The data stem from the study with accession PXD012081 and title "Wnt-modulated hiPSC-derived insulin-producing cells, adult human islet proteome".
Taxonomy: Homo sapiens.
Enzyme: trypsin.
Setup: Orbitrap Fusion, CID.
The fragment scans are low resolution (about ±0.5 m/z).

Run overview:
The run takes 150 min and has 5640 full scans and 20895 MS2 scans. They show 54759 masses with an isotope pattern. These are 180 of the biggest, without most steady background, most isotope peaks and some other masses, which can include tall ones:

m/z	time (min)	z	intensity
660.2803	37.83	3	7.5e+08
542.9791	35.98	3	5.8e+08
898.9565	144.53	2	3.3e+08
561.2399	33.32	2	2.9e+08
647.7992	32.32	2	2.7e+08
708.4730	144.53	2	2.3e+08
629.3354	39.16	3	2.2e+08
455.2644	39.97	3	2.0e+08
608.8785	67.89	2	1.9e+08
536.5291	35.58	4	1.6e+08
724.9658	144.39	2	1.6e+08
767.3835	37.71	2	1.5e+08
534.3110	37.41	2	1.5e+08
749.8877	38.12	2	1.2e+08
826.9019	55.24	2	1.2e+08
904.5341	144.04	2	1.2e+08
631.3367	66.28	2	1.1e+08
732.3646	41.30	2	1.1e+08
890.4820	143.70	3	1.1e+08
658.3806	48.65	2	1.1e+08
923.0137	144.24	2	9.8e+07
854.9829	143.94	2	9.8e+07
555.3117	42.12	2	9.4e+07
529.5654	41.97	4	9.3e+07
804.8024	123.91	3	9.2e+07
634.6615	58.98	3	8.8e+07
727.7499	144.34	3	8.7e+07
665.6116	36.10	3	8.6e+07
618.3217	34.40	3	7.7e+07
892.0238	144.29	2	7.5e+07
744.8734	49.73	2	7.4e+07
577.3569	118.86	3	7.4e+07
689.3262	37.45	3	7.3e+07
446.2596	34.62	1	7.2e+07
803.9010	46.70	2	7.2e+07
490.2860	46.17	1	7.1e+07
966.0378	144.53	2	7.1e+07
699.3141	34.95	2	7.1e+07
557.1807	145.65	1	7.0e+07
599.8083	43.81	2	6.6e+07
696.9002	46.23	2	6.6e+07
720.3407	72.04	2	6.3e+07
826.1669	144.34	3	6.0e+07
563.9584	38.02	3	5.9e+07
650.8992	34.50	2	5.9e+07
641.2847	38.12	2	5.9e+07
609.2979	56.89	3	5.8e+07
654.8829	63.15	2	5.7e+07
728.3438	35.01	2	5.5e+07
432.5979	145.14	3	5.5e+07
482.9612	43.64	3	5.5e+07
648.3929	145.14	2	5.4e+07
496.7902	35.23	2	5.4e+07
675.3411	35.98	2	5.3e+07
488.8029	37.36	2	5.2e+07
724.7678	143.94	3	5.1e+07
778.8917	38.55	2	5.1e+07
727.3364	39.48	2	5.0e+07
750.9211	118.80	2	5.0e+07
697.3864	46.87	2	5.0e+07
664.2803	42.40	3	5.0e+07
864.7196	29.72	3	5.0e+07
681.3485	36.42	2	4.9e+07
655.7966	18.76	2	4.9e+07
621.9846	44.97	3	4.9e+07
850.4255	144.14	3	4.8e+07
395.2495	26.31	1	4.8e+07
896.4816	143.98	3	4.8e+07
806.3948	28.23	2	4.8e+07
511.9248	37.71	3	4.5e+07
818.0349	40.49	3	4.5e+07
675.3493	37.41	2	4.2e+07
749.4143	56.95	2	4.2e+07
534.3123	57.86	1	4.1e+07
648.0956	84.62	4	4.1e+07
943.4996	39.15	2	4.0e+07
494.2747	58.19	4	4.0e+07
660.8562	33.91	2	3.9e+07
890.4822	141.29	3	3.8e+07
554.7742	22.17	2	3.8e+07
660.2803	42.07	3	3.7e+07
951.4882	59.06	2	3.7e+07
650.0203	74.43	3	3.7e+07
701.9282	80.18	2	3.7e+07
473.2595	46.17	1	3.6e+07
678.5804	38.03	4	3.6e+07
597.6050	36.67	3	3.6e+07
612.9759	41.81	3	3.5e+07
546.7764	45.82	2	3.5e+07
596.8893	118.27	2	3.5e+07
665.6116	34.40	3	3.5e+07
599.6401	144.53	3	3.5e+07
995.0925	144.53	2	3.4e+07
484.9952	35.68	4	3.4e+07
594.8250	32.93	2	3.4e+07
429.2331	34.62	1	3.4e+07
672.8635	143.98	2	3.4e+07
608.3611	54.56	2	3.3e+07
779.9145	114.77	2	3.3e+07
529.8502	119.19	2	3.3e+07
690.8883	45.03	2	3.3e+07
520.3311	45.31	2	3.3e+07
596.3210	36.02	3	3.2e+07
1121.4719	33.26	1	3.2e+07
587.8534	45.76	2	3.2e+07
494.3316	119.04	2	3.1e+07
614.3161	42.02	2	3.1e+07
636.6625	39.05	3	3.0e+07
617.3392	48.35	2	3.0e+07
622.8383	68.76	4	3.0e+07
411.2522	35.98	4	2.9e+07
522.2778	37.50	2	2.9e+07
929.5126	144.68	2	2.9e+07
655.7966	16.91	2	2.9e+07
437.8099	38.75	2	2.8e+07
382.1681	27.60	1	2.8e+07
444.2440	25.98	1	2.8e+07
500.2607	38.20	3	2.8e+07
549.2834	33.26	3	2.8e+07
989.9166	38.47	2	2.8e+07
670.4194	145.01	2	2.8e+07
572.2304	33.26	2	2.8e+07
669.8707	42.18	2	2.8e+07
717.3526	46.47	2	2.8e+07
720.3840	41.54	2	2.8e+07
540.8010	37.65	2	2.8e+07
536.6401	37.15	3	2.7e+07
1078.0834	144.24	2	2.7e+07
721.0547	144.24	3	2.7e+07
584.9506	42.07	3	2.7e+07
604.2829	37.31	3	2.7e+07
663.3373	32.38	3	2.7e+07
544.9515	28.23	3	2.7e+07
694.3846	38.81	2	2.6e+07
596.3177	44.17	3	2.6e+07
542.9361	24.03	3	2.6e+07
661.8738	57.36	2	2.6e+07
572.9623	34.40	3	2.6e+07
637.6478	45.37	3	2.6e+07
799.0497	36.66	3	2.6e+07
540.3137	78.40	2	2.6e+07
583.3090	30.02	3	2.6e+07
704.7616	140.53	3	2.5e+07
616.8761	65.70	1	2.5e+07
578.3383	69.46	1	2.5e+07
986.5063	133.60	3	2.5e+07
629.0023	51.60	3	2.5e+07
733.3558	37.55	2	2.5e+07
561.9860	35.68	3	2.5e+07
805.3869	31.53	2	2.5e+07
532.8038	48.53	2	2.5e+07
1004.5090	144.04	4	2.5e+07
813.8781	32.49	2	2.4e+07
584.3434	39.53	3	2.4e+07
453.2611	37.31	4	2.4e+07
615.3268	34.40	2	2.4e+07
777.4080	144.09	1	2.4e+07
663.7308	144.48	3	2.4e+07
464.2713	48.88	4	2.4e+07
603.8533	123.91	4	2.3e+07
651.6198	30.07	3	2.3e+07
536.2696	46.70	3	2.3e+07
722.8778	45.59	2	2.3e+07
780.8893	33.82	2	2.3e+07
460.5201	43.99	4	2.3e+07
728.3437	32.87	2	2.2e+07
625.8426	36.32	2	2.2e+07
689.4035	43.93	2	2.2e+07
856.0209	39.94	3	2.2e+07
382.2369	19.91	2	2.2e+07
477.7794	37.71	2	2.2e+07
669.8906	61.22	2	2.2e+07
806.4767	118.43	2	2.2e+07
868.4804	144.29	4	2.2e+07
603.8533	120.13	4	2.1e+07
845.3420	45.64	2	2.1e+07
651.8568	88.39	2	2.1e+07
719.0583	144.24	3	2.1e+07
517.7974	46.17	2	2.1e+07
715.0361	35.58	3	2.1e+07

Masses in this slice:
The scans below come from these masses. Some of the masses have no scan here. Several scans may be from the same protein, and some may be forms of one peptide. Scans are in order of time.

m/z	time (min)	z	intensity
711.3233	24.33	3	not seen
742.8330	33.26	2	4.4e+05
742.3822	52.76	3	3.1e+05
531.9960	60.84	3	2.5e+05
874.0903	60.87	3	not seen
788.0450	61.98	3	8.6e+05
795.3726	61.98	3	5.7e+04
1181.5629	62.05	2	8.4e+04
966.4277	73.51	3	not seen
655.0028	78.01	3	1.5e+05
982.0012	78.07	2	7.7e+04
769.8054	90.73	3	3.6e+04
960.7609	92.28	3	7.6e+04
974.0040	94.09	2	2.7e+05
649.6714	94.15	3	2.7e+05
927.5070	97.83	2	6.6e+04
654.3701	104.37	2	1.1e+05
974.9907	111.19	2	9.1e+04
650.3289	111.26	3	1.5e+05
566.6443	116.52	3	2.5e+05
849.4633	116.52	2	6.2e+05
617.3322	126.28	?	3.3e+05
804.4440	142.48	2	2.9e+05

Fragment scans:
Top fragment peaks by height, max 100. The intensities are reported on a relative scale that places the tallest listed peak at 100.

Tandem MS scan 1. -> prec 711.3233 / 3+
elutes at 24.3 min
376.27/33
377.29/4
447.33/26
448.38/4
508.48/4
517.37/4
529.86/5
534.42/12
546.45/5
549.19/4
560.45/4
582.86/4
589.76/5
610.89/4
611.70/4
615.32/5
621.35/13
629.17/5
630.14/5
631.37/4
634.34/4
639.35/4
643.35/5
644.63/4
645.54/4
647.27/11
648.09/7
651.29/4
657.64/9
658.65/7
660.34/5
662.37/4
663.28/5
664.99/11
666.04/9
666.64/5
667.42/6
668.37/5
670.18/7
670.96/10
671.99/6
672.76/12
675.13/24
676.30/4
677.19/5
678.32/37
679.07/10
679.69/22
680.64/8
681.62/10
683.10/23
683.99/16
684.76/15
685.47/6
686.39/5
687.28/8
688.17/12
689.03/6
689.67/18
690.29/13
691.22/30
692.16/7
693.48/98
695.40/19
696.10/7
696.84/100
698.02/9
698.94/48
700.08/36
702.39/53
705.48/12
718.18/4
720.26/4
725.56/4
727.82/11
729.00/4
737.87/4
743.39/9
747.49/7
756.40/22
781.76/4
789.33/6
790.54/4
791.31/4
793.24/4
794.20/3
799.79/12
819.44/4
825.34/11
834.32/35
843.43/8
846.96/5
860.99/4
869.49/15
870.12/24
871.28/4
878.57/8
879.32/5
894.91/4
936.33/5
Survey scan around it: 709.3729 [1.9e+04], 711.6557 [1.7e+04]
Peptide call: [+42.0106]-TAEDSTAAM[+15.9949]SSDSAAGSSAK[+229.1629]
Posterior probability: 0.99
Annotated peaks: y1 at 376.27, y2 at 447.33, y3 at 534.42, y4 at 621.35, y5 at 678.32, y12^2+ at 672.76, y14^2+ at 743.39, b6 at 647.27, b7 at 718.18, b8 at 789.33, b9 at 936.33, b15^2+ at 727.82, b16^2+ at 756.40, b17^2+ at 799.79, b18-H2O^2+ at 834.32, a7 at 690.29, p-H2O^3+ at 705.48, y1 M+1 at 377.29, y2 M+1 at 448.38

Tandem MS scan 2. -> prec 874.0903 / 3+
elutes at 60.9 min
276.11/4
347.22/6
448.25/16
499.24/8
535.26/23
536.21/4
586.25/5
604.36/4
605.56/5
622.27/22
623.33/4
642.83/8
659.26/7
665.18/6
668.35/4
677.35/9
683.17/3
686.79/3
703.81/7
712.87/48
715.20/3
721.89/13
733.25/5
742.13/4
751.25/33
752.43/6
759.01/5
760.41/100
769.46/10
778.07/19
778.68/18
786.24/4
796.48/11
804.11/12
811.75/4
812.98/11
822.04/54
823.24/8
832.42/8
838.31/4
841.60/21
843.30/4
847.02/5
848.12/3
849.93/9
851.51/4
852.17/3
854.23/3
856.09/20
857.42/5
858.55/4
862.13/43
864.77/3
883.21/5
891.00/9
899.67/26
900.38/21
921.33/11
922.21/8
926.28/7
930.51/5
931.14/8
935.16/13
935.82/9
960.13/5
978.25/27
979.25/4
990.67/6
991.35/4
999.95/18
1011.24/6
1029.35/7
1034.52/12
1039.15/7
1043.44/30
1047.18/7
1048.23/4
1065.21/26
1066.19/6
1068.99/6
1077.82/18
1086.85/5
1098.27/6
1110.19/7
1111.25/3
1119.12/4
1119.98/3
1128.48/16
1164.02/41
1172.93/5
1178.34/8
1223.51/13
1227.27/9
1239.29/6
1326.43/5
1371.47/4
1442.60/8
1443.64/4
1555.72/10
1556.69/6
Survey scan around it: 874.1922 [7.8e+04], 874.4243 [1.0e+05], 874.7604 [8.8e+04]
Peptide call: [+229.1629]-ADENTPPGSEGSAISGVAESSTATR
Posterior probability: 0.99
Annotated peaks: y2 at 276.11, y3 at 347.22, y4 at 448.25, y5 at 535.26, y6 at 622.27, y7 at 751.25, y9 at 921.33, y10 at 978.25, y11 at 1065.21, y20^2+ at 931.14, b4 at 659.26, b5 at 760.41, b6 at 857.42, b10 at 1227.27, b12 at 1371.47, b13 at 1442.60, b13^2+ at 721.89, b14 at 1555.72, b14^2+ at 778.68, b15^2+ at 822.04, b17^2+ at 899.67, b18^2+ at 935.82, b19^2+ at 999.95, b20^2+ at 1043.44, b24^2+ at 1223.51, y7-H2O at 733.25, y17-H2O^2+ at 796.48, b12-H2O^2+ at 677.35, b13-H2O^2+ at 712.87, b14-H2O^2+ at 769.46, b15-H2O^2+ at 812.98, b16-H2O^2+ at 841.60, b17-H2O^2+ at 891.00, b20-H2O^2+ at 1034.52, b22-H2O^2+ at 1128.48, b23-H2O^2+ at 1164.02, y5 M+1 at 536.21, y6 M+1 at 623.33, y7 M+1 at 752.43, y9 M+1 at 922.21, y10 M+1 at 979.25, y11 M+1 at 1066.19, b13 M+1 at 1443.64, b14 M+1 at 1556.69

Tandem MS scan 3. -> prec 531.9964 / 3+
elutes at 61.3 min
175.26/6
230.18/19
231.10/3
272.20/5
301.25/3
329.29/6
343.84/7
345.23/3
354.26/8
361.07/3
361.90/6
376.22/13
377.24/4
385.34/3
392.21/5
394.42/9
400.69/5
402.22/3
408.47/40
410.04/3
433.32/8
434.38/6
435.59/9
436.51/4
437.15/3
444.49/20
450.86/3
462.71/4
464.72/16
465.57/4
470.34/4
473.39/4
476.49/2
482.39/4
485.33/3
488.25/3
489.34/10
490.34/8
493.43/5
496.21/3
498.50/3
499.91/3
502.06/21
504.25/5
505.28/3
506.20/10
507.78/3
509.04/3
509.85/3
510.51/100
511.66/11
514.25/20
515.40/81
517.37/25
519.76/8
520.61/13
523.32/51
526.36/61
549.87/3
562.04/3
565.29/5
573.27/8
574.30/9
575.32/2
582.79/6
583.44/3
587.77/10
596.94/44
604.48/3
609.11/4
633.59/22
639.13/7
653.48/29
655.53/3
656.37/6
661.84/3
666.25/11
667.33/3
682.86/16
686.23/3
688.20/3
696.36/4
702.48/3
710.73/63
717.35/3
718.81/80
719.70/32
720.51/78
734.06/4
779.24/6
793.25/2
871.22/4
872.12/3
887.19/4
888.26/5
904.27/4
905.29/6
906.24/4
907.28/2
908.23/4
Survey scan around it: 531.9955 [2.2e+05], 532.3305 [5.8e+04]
Peptide call: [+229.1629]-VK[+229.1629]EITYINR
Posterior probability: 0.99
Annotated peaks: y1 at 175.26, y3 at 402.22, y4 at 565.29, y5 at 666.25, y8^2+ at 633.59, b1 at 329.29, b3^2+ at 408.47, b4^2+ at 464.72, b5^2+ at 515.40, b6^2+ at 596.94, b7^2+ at 653.48, b8^2+ at 710.73, a1 at 301.25, p-H2O^3+ at 526.36, y5 M+1 at 667.33

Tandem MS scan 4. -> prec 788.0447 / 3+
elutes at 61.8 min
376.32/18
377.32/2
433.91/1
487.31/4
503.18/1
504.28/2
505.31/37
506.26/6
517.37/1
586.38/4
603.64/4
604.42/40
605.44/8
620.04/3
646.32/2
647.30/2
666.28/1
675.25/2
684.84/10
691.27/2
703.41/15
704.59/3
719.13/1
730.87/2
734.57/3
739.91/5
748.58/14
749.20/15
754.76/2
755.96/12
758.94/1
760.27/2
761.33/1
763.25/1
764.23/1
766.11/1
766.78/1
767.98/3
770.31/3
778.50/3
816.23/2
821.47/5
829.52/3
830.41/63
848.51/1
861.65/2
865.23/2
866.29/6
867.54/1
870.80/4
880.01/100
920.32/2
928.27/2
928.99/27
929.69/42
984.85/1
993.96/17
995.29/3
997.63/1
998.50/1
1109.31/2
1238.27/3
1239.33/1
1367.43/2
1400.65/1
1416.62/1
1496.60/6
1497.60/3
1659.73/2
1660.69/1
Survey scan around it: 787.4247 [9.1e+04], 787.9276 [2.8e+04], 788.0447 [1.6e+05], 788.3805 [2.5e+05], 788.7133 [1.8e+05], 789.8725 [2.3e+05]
Peptide call: [+229.1629]-TADSSSSEDEEEYVVEK[+229.1629]
Posterior probability: 0.99
Annotated peaks: y1 at 376.32, y2 at 505.31, y3 at 604.42, y4 at 703.41, y5 at 866.29, y9^2+ at 684.84, b5 at 691.27, b6 at 778.50, b9 at 1109.31, b10^2+ at 620.04, b11 at 1367.43, b12 at 1496.60, b12^2+ at 748.58, b13^2+ at 830.41, b15^2+ at 929.69, b16^2+ at 993.96, y2-H2O at 487.31, b11-H2O^2+ at 675.25, b12-H2O^2+ at 739.91, b13-H2O^2+ at 821.47, b15-H2O^2+ at 920.32, y13^2+ or b14^2+ at 880.01, y1 M+1 at 377.32, y2 M+1 at 506.26, y3 M+1 at 605.44, y4 M+1 at 704.59

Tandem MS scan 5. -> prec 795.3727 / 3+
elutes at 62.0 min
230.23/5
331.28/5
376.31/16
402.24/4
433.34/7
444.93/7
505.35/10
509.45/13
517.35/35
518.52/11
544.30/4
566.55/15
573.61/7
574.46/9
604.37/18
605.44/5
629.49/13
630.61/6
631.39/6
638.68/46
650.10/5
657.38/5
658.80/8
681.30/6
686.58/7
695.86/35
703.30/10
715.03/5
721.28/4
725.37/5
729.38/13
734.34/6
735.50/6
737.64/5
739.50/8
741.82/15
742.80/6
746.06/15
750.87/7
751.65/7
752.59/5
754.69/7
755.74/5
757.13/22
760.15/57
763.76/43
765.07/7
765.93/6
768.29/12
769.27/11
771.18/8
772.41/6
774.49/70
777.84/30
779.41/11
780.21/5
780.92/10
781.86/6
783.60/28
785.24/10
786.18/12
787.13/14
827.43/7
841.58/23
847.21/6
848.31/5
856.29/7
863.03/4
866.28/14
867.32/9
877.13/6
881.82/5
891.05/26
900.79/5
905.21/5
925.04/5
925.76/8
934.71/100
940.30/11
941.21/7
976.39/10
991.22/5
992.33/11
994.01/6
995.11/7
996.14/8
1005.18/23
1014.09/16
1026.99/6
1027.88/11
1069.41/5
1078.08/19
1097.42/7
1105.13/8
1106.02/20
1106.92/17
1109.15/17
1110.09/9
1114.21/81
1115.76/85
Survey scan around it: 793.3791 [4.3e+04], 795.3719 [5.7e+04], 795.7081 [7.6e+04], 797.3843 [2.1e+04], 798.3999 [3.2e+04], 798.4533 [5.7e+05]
Compared with scan 4, this peptide measures about 21.98 Da heavier. Shared peaks include scan 4's y1 and y2. Moved by the same mass, divided by the ion's charge: scan 4's b13^2+ to 841.58, b16^2+ to 1005.18, y9^2+ to 695.86.
Peptide call: [+229.1629]-TADSSSSEDEEEYVVEK[+229.1629] with a sodium ion in place of a proton (+21.982 Da) (unlocalised)
Posterior probability: 0.90
Annotated peaks: y1 at 376.31, y2 at 505.35, y6^2+ at 509.45, y8^2+ at 638.68, y9^2+ at 695.86, y14^2+ at 934.71, b1 at 331.28, b2 at 402.24, b3 at 517.35, b13^2+ at 841.58, b16^2+ at 1005.18, y8-H2O^2+ at 629.49, b4 or y3 at 604.37, b12^2+ or y10^2+ at 760.15, y13^2+ or b14^2+ at 891.05, b3 M+1 at 518.52

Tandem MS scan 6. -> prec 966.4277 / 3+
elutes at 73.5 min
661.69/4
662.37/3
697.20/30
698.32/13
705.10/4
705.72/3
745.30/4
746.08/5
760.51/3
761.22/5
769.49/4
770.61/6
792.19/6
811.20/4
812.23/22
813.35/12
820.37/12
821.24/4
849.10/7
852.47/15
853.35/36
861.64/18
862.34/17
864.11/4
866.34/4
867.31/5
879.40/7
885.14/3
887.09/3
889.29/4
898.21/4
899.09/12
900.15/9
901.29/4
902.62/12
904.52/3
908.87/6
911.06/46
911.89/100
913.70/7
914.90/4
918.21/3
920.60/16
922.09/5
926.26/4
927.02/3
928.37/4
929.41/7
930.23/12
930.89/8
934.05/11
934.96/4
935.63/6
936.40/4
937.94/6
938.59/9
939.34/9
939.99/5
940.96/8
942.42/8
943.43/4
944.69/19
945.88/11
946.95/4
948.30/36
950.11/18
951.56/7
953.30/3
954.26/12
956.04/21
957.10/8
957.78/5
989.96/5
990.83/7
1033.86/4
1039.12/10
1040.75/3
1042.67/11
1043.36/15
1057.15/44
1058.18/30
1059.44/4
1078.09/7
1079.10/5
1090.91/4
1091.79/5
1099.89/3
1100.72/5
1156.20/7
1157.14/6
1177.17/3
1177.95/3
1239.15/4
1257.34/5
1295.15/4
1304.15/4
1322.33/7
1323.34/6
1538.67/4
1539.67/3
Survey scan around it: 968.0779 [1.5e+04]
Peptide call: [+229.1629]-AGEM[+15.9949]ASSAQDESETTVTGSDPFYDR at M+1
Posterior probability: 0.99
Annotated peaks: y5 at 697.20, y6 at 812.23, y7 at 899.09, y8 at 956.04, y9 at 1057.15, y10 at 1156.20, y11 at 1257.34, y15^2+ at 852.47, b6 at 792.19, b8 at 950.11, b11 at 1322.33, b14^2+ at 820.37, b16^2+ at 920.60, b19^2+ at 1042.67, y9-H2O at 1039.12, b15-H2O^2+ at 861.64, b16-H2O^2+ at 911.06, y5 M+1 at 698.32, y6 M+1 at 813.35, y8 M+1 at 957.10, y9 M+1 at 1058.18, y10 M+1 at 1157.14, b11 M+1 at 1323.34

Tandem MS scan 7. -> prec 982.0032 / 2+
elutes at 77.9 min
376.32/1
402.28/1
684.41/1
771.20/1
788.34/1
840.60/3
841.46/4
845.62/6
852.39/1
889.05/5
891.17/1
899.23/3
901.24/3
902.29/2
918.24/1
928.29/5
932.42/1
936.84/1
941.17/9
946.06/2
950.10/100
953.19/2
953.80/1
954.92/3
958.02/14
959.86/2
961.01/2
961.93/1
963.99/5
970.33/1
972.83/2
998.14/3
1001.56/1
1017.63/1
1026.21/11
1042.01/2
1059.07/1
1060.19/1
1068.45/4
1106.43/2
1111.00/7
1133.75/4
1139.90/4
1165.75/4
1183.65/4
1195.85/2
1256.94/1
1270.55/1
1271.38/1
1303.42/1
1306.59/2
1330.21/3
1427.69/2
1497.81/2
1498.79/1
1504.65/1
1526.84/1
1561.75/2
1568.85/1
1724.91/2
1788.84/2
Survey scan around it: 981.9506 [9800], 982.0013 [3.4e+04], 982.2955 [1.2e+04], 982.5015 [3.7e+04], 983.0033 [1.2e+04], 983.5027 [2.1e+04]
Peptide call: [+229.1629]-TAGPQSQVLC[+57.0215]GVVM[+15.9949]DR
Posterior probability: 0.90
Annotated peaks: b7 at 899.23, b8 at 998.14, b15 at 1788.84

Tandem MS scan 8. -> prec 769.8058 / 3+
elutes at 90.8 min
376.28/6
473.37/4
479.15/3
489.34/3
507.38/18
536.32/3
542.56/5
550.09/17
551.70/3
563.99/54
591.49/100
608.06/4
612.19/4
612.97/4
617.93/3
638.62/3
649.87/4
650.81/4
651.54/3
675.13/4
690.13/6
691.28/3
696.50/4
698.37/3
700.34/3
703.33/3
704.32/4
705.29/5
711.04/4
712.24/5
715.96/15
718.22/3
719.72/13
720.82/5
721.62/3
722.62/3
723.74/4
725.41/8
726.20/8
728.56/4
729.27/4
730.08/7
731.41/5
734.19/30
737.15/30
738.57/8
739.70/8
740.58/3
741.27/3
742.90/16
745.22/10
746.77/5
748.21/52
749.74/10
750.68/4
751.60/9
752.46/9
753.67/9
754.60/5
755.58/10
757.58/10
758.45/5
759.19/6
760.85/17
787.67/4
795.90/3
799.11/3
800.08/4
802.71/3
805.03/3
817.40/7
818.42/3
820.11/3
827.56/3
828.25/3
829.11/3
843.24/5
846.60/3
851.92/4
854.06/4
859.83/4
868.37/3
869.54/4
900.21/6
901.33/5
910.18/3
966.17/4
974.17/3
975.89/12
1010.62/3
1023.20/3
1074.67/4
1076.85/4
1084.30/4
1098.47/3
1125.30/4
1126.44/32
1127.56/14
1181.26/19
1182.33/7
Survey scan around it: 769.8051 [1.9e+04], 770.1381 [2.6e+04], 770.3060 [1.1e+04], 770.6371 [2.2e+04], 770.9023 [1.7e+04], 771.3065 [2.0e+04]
Peptide call: [+229.1629]-K[+229.1629]LQQGIPPSGPAGELK[+229.1629]
Posterior probability: 0.99
Annotated peaks: y1 at 376.28, y2 at 489.34, y10^2+ at 591.49, b5^2+ at 507.38, b6 at 1126.44, b6^2+ at 563.99, b6 M+1 at 1127.56

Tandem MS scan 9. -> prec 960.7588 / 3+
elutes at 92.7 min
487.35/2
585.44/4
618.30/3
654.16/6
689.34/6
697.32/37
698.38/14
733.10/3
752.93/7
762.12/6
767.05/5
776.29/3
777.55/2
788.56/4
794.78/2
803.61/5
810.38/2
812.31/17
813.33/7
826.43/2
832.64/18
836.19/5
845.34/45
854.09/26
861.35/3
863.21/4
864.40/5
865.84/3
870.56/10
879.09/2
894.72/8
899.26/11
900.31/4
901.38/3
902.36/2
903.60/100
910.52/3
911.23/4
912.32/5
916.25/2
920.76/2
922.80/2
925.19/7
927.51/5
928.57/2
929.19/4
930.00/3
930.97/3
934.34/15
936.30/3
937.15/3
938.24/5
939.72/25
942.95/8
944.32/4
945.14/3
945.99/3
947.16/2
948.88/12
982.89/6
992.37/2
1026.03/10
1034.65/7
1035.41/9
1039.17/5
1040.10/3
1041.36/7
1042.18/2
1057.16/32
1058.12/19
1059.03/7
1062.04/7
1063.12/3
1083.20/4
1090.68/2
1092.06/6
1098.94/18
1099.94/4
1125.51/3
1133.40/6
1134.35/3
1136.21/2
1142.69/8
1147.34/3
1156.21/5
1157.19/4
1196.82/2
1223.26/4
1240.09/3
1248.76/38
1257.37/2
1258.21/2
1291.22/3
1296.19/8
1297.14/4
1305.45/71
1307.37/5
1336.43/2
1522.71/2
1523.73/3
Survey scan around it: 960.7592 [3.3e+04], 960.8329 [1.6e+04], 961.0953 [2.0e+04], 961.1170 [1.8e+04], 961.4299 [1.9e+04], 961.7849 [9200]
Peptide call: [+229.1629]-AGEMASSAQDESETTVTGSDPFYDR
Posterior probability: 0.99
Annotated peaks: y6 at 812.31, y7 at 899.26, b4 at 618.30, b5 at 689.34, b6 at 776.29, b8 at 934.34, b19^2+ at 1035.41, b7-H2O at 845.34, b16-H2O^2+ at 903.60, b19-H2O^2+ at 1026.03, y5 or b12^2+ at 697.32, y6 M+1 at 813.33, y7 M+1 at 900.31

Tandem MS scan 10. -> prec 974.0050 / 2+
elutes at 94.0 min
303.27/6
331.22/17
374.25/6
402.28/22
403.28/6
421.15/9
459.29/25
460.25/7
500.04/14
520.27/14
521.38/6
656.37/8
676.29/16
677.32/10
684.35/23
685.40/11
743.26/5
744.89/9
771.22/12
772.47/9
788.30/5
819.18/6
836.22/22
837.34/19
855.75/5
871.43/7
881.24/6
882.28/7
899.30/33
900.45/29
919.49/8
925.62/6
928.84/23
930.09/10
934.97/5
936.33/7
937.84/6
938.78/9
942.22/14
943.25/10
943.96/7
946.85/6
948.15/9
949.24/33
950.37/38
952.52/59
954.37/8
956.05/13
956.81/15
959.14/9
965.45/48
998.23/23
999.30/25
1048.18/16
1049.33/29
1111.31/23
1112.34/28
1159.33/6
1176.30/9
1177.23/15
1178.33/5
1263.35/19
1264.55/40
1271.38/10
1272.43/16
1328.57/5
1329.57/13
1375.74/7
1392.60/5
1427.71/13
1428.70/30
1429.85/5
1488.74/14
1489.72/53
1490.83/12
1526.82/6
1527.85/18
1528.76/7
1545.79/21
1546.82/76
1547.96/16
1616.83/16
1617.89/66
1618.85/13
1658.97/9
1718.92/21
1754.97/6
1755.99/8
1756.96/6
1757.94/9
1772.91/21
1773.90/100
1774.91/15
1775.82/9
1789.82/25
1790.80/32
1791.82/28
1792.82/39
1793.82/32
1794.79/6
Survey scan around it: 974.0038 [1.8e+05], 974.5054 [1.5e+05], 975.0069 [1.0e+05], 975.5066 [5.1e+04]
Relative to scan 7, this peptide measures about 16.00 Da lighter. Shared peaks include that scan's b7 and b8. Shifted by that mass: scan 7's b15 to 1772.91.
Peptide call: [+229.1629]-TAGPQSQVLC[+57.0215]GVVMDR
Posterior probability: 0.99
Annotated peaks: y3 at 421.15, y4 at 520.27, y6 at 676.29, y7 at 836.22, y8 at 949.24, y9 at 1048.18, y10 at 1176.30, y11 at 1263.35, y13 at 1488.74, y13^2+ at 744.89, y14 at 1545.79, y15 at 1616.83, b1 at 331.22, b2 at 402.28, b3 at 459.29, b5 at 684.35, b6 at 771.22, b7 at 899.30, b8 at 998.23, b9 at 1111.31, b10 at 1271.38, b11 at 1328.57, b12 at 1427.71, b13 at 1526.82, b15 at 1772.91, y7-NH3 at 819.18, y10-NH3 at 1159.33, b7-H2O at 881.24, b7-NH3 at 882.28, a2 at 374.25, a5 at 656.37, a6 at 743.26, a7 at 871.43, b2 M+1 at 403.28, b3 M+1 at 460.25, y4 M+1 at 521.38, b5 M+1 at 685.40

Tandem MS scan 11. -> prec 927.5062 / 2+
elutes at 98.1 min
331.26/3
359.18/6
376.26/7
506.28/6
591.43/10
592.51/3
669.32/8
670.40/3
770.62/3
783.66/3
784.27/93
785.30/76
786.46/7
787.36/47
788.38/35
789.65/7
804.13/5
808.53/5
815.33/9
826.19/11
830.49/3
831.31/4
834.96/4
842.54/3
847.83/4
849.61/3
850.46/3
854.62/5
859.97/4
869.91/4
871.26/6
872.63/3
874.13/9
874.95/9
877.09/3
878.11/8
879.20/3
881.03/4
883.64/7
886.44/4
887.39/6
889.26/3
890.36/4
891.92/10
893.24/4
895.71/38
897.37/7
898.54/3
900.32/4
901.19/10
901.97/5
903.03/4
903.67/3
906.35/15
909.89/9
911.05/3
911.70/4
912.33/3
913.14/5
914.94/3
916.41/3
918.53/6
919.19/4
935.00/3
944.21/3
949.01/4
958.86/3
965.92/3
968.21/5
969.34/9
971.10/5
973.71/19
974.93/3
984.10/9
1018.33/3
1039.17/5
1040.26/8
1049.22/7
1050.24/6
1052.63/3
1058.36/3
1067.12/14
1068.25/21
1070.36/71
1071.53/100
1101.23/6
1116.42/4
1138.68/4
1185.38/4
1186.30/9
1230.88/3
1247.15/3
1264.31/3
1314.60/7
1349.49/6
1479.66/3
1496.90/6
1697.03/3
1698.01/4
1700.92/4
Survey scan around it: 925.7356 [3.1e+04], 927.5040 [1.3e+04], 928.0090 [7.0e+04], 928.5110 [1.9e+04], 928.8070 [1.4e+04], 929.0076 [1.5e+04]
Peptide call: [+229.1629]-EFYDPSVPVSQK[+229.1629]
Posterior probability: 0.99
Annotated peaks: y1 at 376.26, y3 at 591.43, y5 at 787.36, y6 at 886.44, y7 at 973.71, y8 at 1070.36, b2 at 506.28, b3 at 669.32, b4 at 784.27, y8-H2O at 1052.63, a1 at 331.26, y3 M+1 at 592.51, b3 M+1 at 670.40

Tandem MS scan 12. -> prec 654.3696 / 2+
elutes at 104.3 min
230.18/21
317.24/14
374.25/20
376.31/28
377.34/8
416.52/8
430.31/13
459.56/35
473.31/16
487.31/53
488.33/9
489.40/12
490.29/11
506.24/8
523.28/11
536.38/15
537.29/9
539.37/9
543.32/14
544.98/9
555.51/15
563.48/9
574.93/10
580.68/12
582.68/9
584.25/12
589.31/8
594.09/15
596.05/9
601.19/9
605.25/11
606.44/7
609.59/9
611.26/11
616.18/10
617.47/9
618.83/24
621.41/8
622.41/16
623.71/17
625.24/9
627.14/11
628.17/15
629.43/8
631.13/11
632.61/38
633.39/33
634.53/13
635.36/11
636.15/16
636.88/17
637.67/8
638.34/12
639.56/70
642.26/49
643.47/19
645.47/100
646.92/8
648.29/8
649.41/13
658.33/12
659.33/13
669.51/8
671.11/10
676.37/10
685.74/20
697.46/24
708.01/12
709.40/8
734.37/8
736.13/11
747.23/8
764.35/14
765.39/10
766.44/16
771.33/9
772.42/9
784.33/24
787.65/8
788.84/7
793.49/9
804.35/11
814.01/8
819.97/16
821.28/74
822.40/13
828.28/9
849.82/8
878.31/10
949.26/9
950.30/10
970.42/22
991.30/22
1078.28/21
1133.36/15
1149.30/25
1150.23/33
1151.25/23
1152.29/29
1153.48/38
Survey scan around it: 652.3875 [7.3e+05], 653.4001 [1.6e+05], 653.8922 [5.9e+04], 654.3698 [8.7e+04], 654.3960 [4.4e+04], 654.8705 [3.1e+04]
Peptide call: [+229.1629]-SGIPISWYR
Posterior probability: 0.99
Annotated peaks: y4 at 611.26, y6 at 821.28, y8 at 991.30, b1 at 317.24, b2 at 374.25, b3 at 487.31, b4 at 584.25, b5 at 697.46, b6 at 784.33, b7 at 970.42, b8 at 1133.36, y3-H2O at 506.24, b6-H2O at 766.44, a5 at 669.51, p-H2O^2+ at 645.47, b3 M+1 at 488.33, y6 M+1 at 822.40

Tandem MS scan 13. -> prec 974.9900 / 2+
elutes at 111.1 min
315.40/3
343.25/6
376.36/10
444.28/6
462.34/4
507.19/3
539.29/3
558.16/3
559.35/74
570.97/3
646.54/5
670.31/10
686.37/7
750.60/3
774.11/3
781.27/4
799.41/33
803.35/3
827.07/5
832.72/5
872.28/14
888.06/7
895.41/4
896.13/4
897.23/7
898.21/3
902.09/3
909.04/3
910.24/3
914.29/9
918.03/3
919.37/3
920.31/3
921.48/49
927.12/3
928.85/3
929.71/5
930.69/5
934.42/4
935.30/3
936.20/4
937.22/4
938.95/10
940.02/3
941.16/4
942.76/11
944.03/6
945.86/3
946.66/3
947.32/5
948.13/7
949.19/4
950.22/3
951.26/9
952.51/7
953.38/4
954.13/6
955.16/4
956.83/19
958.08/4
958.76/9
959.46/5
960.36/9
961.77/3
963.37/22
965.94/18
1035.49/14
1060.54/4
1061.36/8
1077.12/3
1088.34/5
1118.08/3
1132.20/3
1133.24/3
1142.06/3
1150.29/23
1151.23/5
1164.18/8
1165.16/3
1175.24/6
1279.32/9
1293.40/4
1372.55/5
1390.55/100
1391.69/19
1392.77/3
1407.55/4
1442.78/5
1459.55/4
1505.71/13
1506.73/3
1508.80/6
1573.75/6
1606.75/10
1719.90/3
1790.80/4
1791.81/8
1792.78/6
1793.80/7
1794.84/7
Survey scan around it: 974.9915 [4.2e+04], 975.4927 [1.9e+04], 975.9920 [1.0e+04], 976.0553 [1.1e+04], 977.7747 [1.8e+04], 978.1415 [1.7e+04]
Peptide call: [+229.1629]-LTN[+0.9840]SQNFDEYMK[+229.1629]
Posterior probability: 0.95
Annotated peaks: y1 at 376.36, y2 at 507.19, y3 at 670.31, y4 at 799.41, y5 at 914.29, y6 at 1061.36, y9 at 1390.55, y10 at 1505.71, y11 at 1606.75, b1 at 343.25, b2 at 444.28, b3 at 559.35, b7 at 1035.49, b8 at 1150.29, b9 at 1279.32, b10 at 1442.78, b11 at 1573.75, y4-H2O at 781.27, y9-H2O at 1372.55, p-H2O^2+ at 965.94, b8 M+1 at 1151.23, y9 M+1 at 1391.69, y10 M+1 at 1506.73

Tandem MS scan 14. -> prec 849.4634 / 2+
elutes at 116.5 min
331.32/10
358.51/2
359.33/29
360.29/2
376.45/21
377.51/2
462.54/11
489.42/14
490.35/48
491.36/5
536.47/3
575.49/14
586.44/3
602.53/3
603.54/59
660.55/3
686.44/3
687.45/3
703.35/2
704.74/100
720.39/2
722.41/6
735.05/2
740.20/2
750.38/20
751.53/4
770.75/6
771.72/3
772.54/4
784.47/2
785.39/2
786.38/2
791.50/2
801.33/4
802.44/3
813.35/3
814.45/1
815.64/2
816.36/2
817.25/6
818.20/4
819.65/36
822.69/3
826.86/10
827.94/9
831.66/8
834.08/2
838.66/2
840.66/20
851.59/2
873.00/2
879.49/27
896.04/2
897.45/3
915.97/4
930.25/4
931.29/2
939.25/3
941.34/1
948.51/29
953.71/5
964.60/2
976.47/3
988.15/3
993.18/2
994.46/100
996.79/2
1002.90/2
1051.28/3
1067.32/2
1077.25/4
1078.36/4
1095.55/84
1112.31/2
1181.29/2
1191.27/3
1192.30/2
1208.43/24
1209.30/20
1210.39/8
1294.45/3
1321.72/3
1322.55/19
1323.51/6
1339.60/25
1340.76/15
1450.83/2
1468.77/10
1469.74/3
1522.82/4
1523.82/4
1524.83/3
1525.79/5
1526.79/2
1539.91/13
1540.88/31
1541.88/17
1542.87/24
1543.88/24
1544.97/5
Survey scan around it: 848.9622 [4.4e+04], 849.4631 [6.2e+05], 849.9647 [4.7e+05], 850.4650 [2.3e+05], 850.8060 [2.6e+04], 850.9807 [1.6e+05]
Peptide call: [+229.1629]-EMIFEDTNLK[+229.1629]
Posterior probability: 0.99
Annotated peaks: y1 at 376.45, y2 at 489.42, y4 at 704.74, y5 at 819.65, y6 at 948.51, y8 at 1208.43, y9 at 1339.60, b1 at 359.33, b2 at 490.35, b4 at 750.38, b5 at 879.49, b6 at 994.46, b9 at 1322.55, y4-H2O at 686.44, y9-H2O at 1321.72, b6-H2O at 976.47, a1 at 331.32, a3 at 575.49, a4 at 722.41, y3 or b3 at 603.54, y7 or b7 at 1095.55, p-H2O^2+ at 840.66, b1 M+1 at 360.29, y1 M+1 at 377.51, b2 M+1 at 491.36, b4 M+1 at 751.53, y8 M+1 at 1209.30, b9 M+1 at 1323.51, y9 M+1 at 1340.76

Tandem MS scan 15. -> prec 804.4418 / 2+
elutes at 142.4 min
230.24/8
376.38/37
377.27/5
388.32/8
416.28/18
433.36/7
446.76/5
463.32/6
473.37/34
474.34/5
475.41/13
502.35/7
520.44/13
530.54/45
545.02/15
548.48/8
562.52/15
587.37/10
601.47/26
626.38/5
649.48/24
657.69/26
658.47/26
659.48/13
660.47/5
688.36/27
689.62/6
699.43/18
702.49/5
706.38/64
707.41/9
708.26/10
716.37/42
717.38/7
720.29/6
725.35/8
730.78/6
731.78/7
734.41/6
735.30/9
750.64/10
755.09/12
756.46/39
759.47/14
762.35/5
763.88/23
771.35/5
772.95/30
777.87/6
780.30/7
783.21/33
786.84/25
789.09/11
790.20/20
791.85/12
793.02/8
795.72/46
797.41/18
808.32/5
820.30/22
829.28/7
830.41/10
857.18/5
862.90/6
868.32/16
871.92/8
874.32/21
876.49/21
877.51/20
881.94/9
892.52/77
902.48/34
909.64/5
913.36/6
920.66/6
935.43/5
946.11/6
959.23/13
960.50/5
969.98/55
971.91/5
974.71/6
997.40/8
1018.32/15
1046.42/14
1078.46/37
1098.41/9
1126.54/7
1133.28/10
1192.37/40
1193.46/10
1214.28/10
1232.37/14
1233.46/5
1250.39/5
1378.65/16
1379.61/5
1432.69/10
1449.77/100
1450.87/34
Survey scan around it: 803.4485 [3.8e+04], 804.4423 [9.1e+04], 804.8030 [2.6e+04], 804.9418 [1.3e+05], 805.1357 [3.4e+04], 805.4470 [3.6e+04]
Peptide call: [+229.1629]-WNWWGSSVK[+229.1629]
Posterior probability: 0.99
Annotated peaks: y1 at 376.38, y2 at 475.41, y3 at 562.52, y4 at 649.48, y5 at 706.38, y6 at 892.52, y6^2+ at 446.76, y7 at 1078.46, y8 at 1192.37, b1 at 416.28, b2 at 530.54, b3 at 716.37, b4 at 902.48, b6 at 1046.42, b3-NH3 at 699.43, a1 at 388.32, a2 at 502.35, a3 at 688.36, p-H2O^2+ at 795.72, y1 M+1 at 377.27, y5 M+1 at 707.41, b3 M+1 at 717.38, y8 M+1 at 1193.46

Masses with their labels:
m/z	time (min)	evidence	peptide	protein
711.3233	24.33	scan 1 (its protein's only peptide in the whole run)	[+42.0106]-TAEDSTAAM[+15.9949]SSDSAAGSSAK[+229.1629]	RBM47 (rests on one peptide)
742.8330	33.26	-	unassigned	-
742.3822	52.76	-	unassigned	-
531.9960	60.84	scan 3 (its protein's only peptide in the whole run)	[+229.1629]-VK[+229.1629]EITYINR	SFRP2 (rests on one peptide)
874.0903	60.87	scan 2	[+229.1629]-ADENTPPGSEGSAISGVAESSTATR	SALL2
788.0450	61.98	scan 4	[+229.1629]-TADSSSSEDEEEYVVEK[+229.1629]	CBX5
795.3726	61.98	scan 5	[+229.1629]-TADSSSSEDEEEYVVEK[+229.1629] with a sodium ion in place of a proton (+21.982 Da) (unlocalised)	CBX5
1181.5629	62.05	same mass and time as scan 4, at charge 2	[+229.1629]-TADSSSSEDEEEYVVEK[+229.1629]	CBX5
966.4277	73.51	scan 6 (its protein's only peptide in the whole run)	[+229.1629]-AGEM[+15.9949]ASSAQDESETTVTGSDPFYDR at M+1	KIF1B (rests on one peptide)
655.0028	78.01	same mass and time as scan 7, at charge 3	[+229.1629]-TAGPQSQVLC[+57.0215]GVVM[+15.9949]DR	ADD1
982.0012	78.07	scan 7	[+229.1629]-TAGPQSQVLC[+57.0215]GVVM[+15.9949]DR	ADD1
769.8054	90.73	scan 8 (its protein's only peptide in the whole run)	[+229.1629]-K[+229.1629]LQQGIPPSGPAGELK[+229.1629]	NUCB2 (rests on one peptide)
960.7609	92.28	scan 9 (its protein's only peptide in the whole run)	[+229.1629]-AGEMASSAQDESETTVTGSDPFYDR	KIF1B (rests on one peptide)
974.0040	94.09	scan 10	[+229.1629]-TAGPQSQVLC[+57.0215]GVVMDR	ADD1
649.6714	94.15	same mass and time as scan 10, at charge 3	[+229.1629]-TAGPQSQVLC[+57.0215]GVVMDR	ADD1
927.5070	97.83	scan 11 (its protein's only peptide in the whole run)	[+229.1629]-EFYDPSVPVSQK[+229.1629]	CLDN5 (rests on one peptide)
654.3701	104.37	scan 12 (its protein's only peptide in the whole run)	[+229.1629]-SGIPISWYR	NDUFAF7 (rests on one peptide)
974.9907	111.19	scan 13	[+229.1629]-LTN[+0.9840]SQNFDEYMK[+229.1629]	FABP7
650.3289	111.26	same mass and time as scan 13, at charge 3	[+229.1629]-LTN[+0.9840]SQNFDEYMK[+229.1629]	FABP7
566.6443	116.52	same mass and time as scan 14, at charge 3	[+229.1629]-EMIFEDTNLK[+229.1629]	PTPN1
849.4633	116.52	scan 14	[+229.1629]-EMIFEDTNLK[+229.1629]	PTPN1
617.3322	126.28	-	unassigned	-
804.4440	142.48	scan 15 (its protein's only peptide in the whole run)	[+229.1629]-WNWWGSSVK[+229.1629]	CELA3B (rests on one peptide)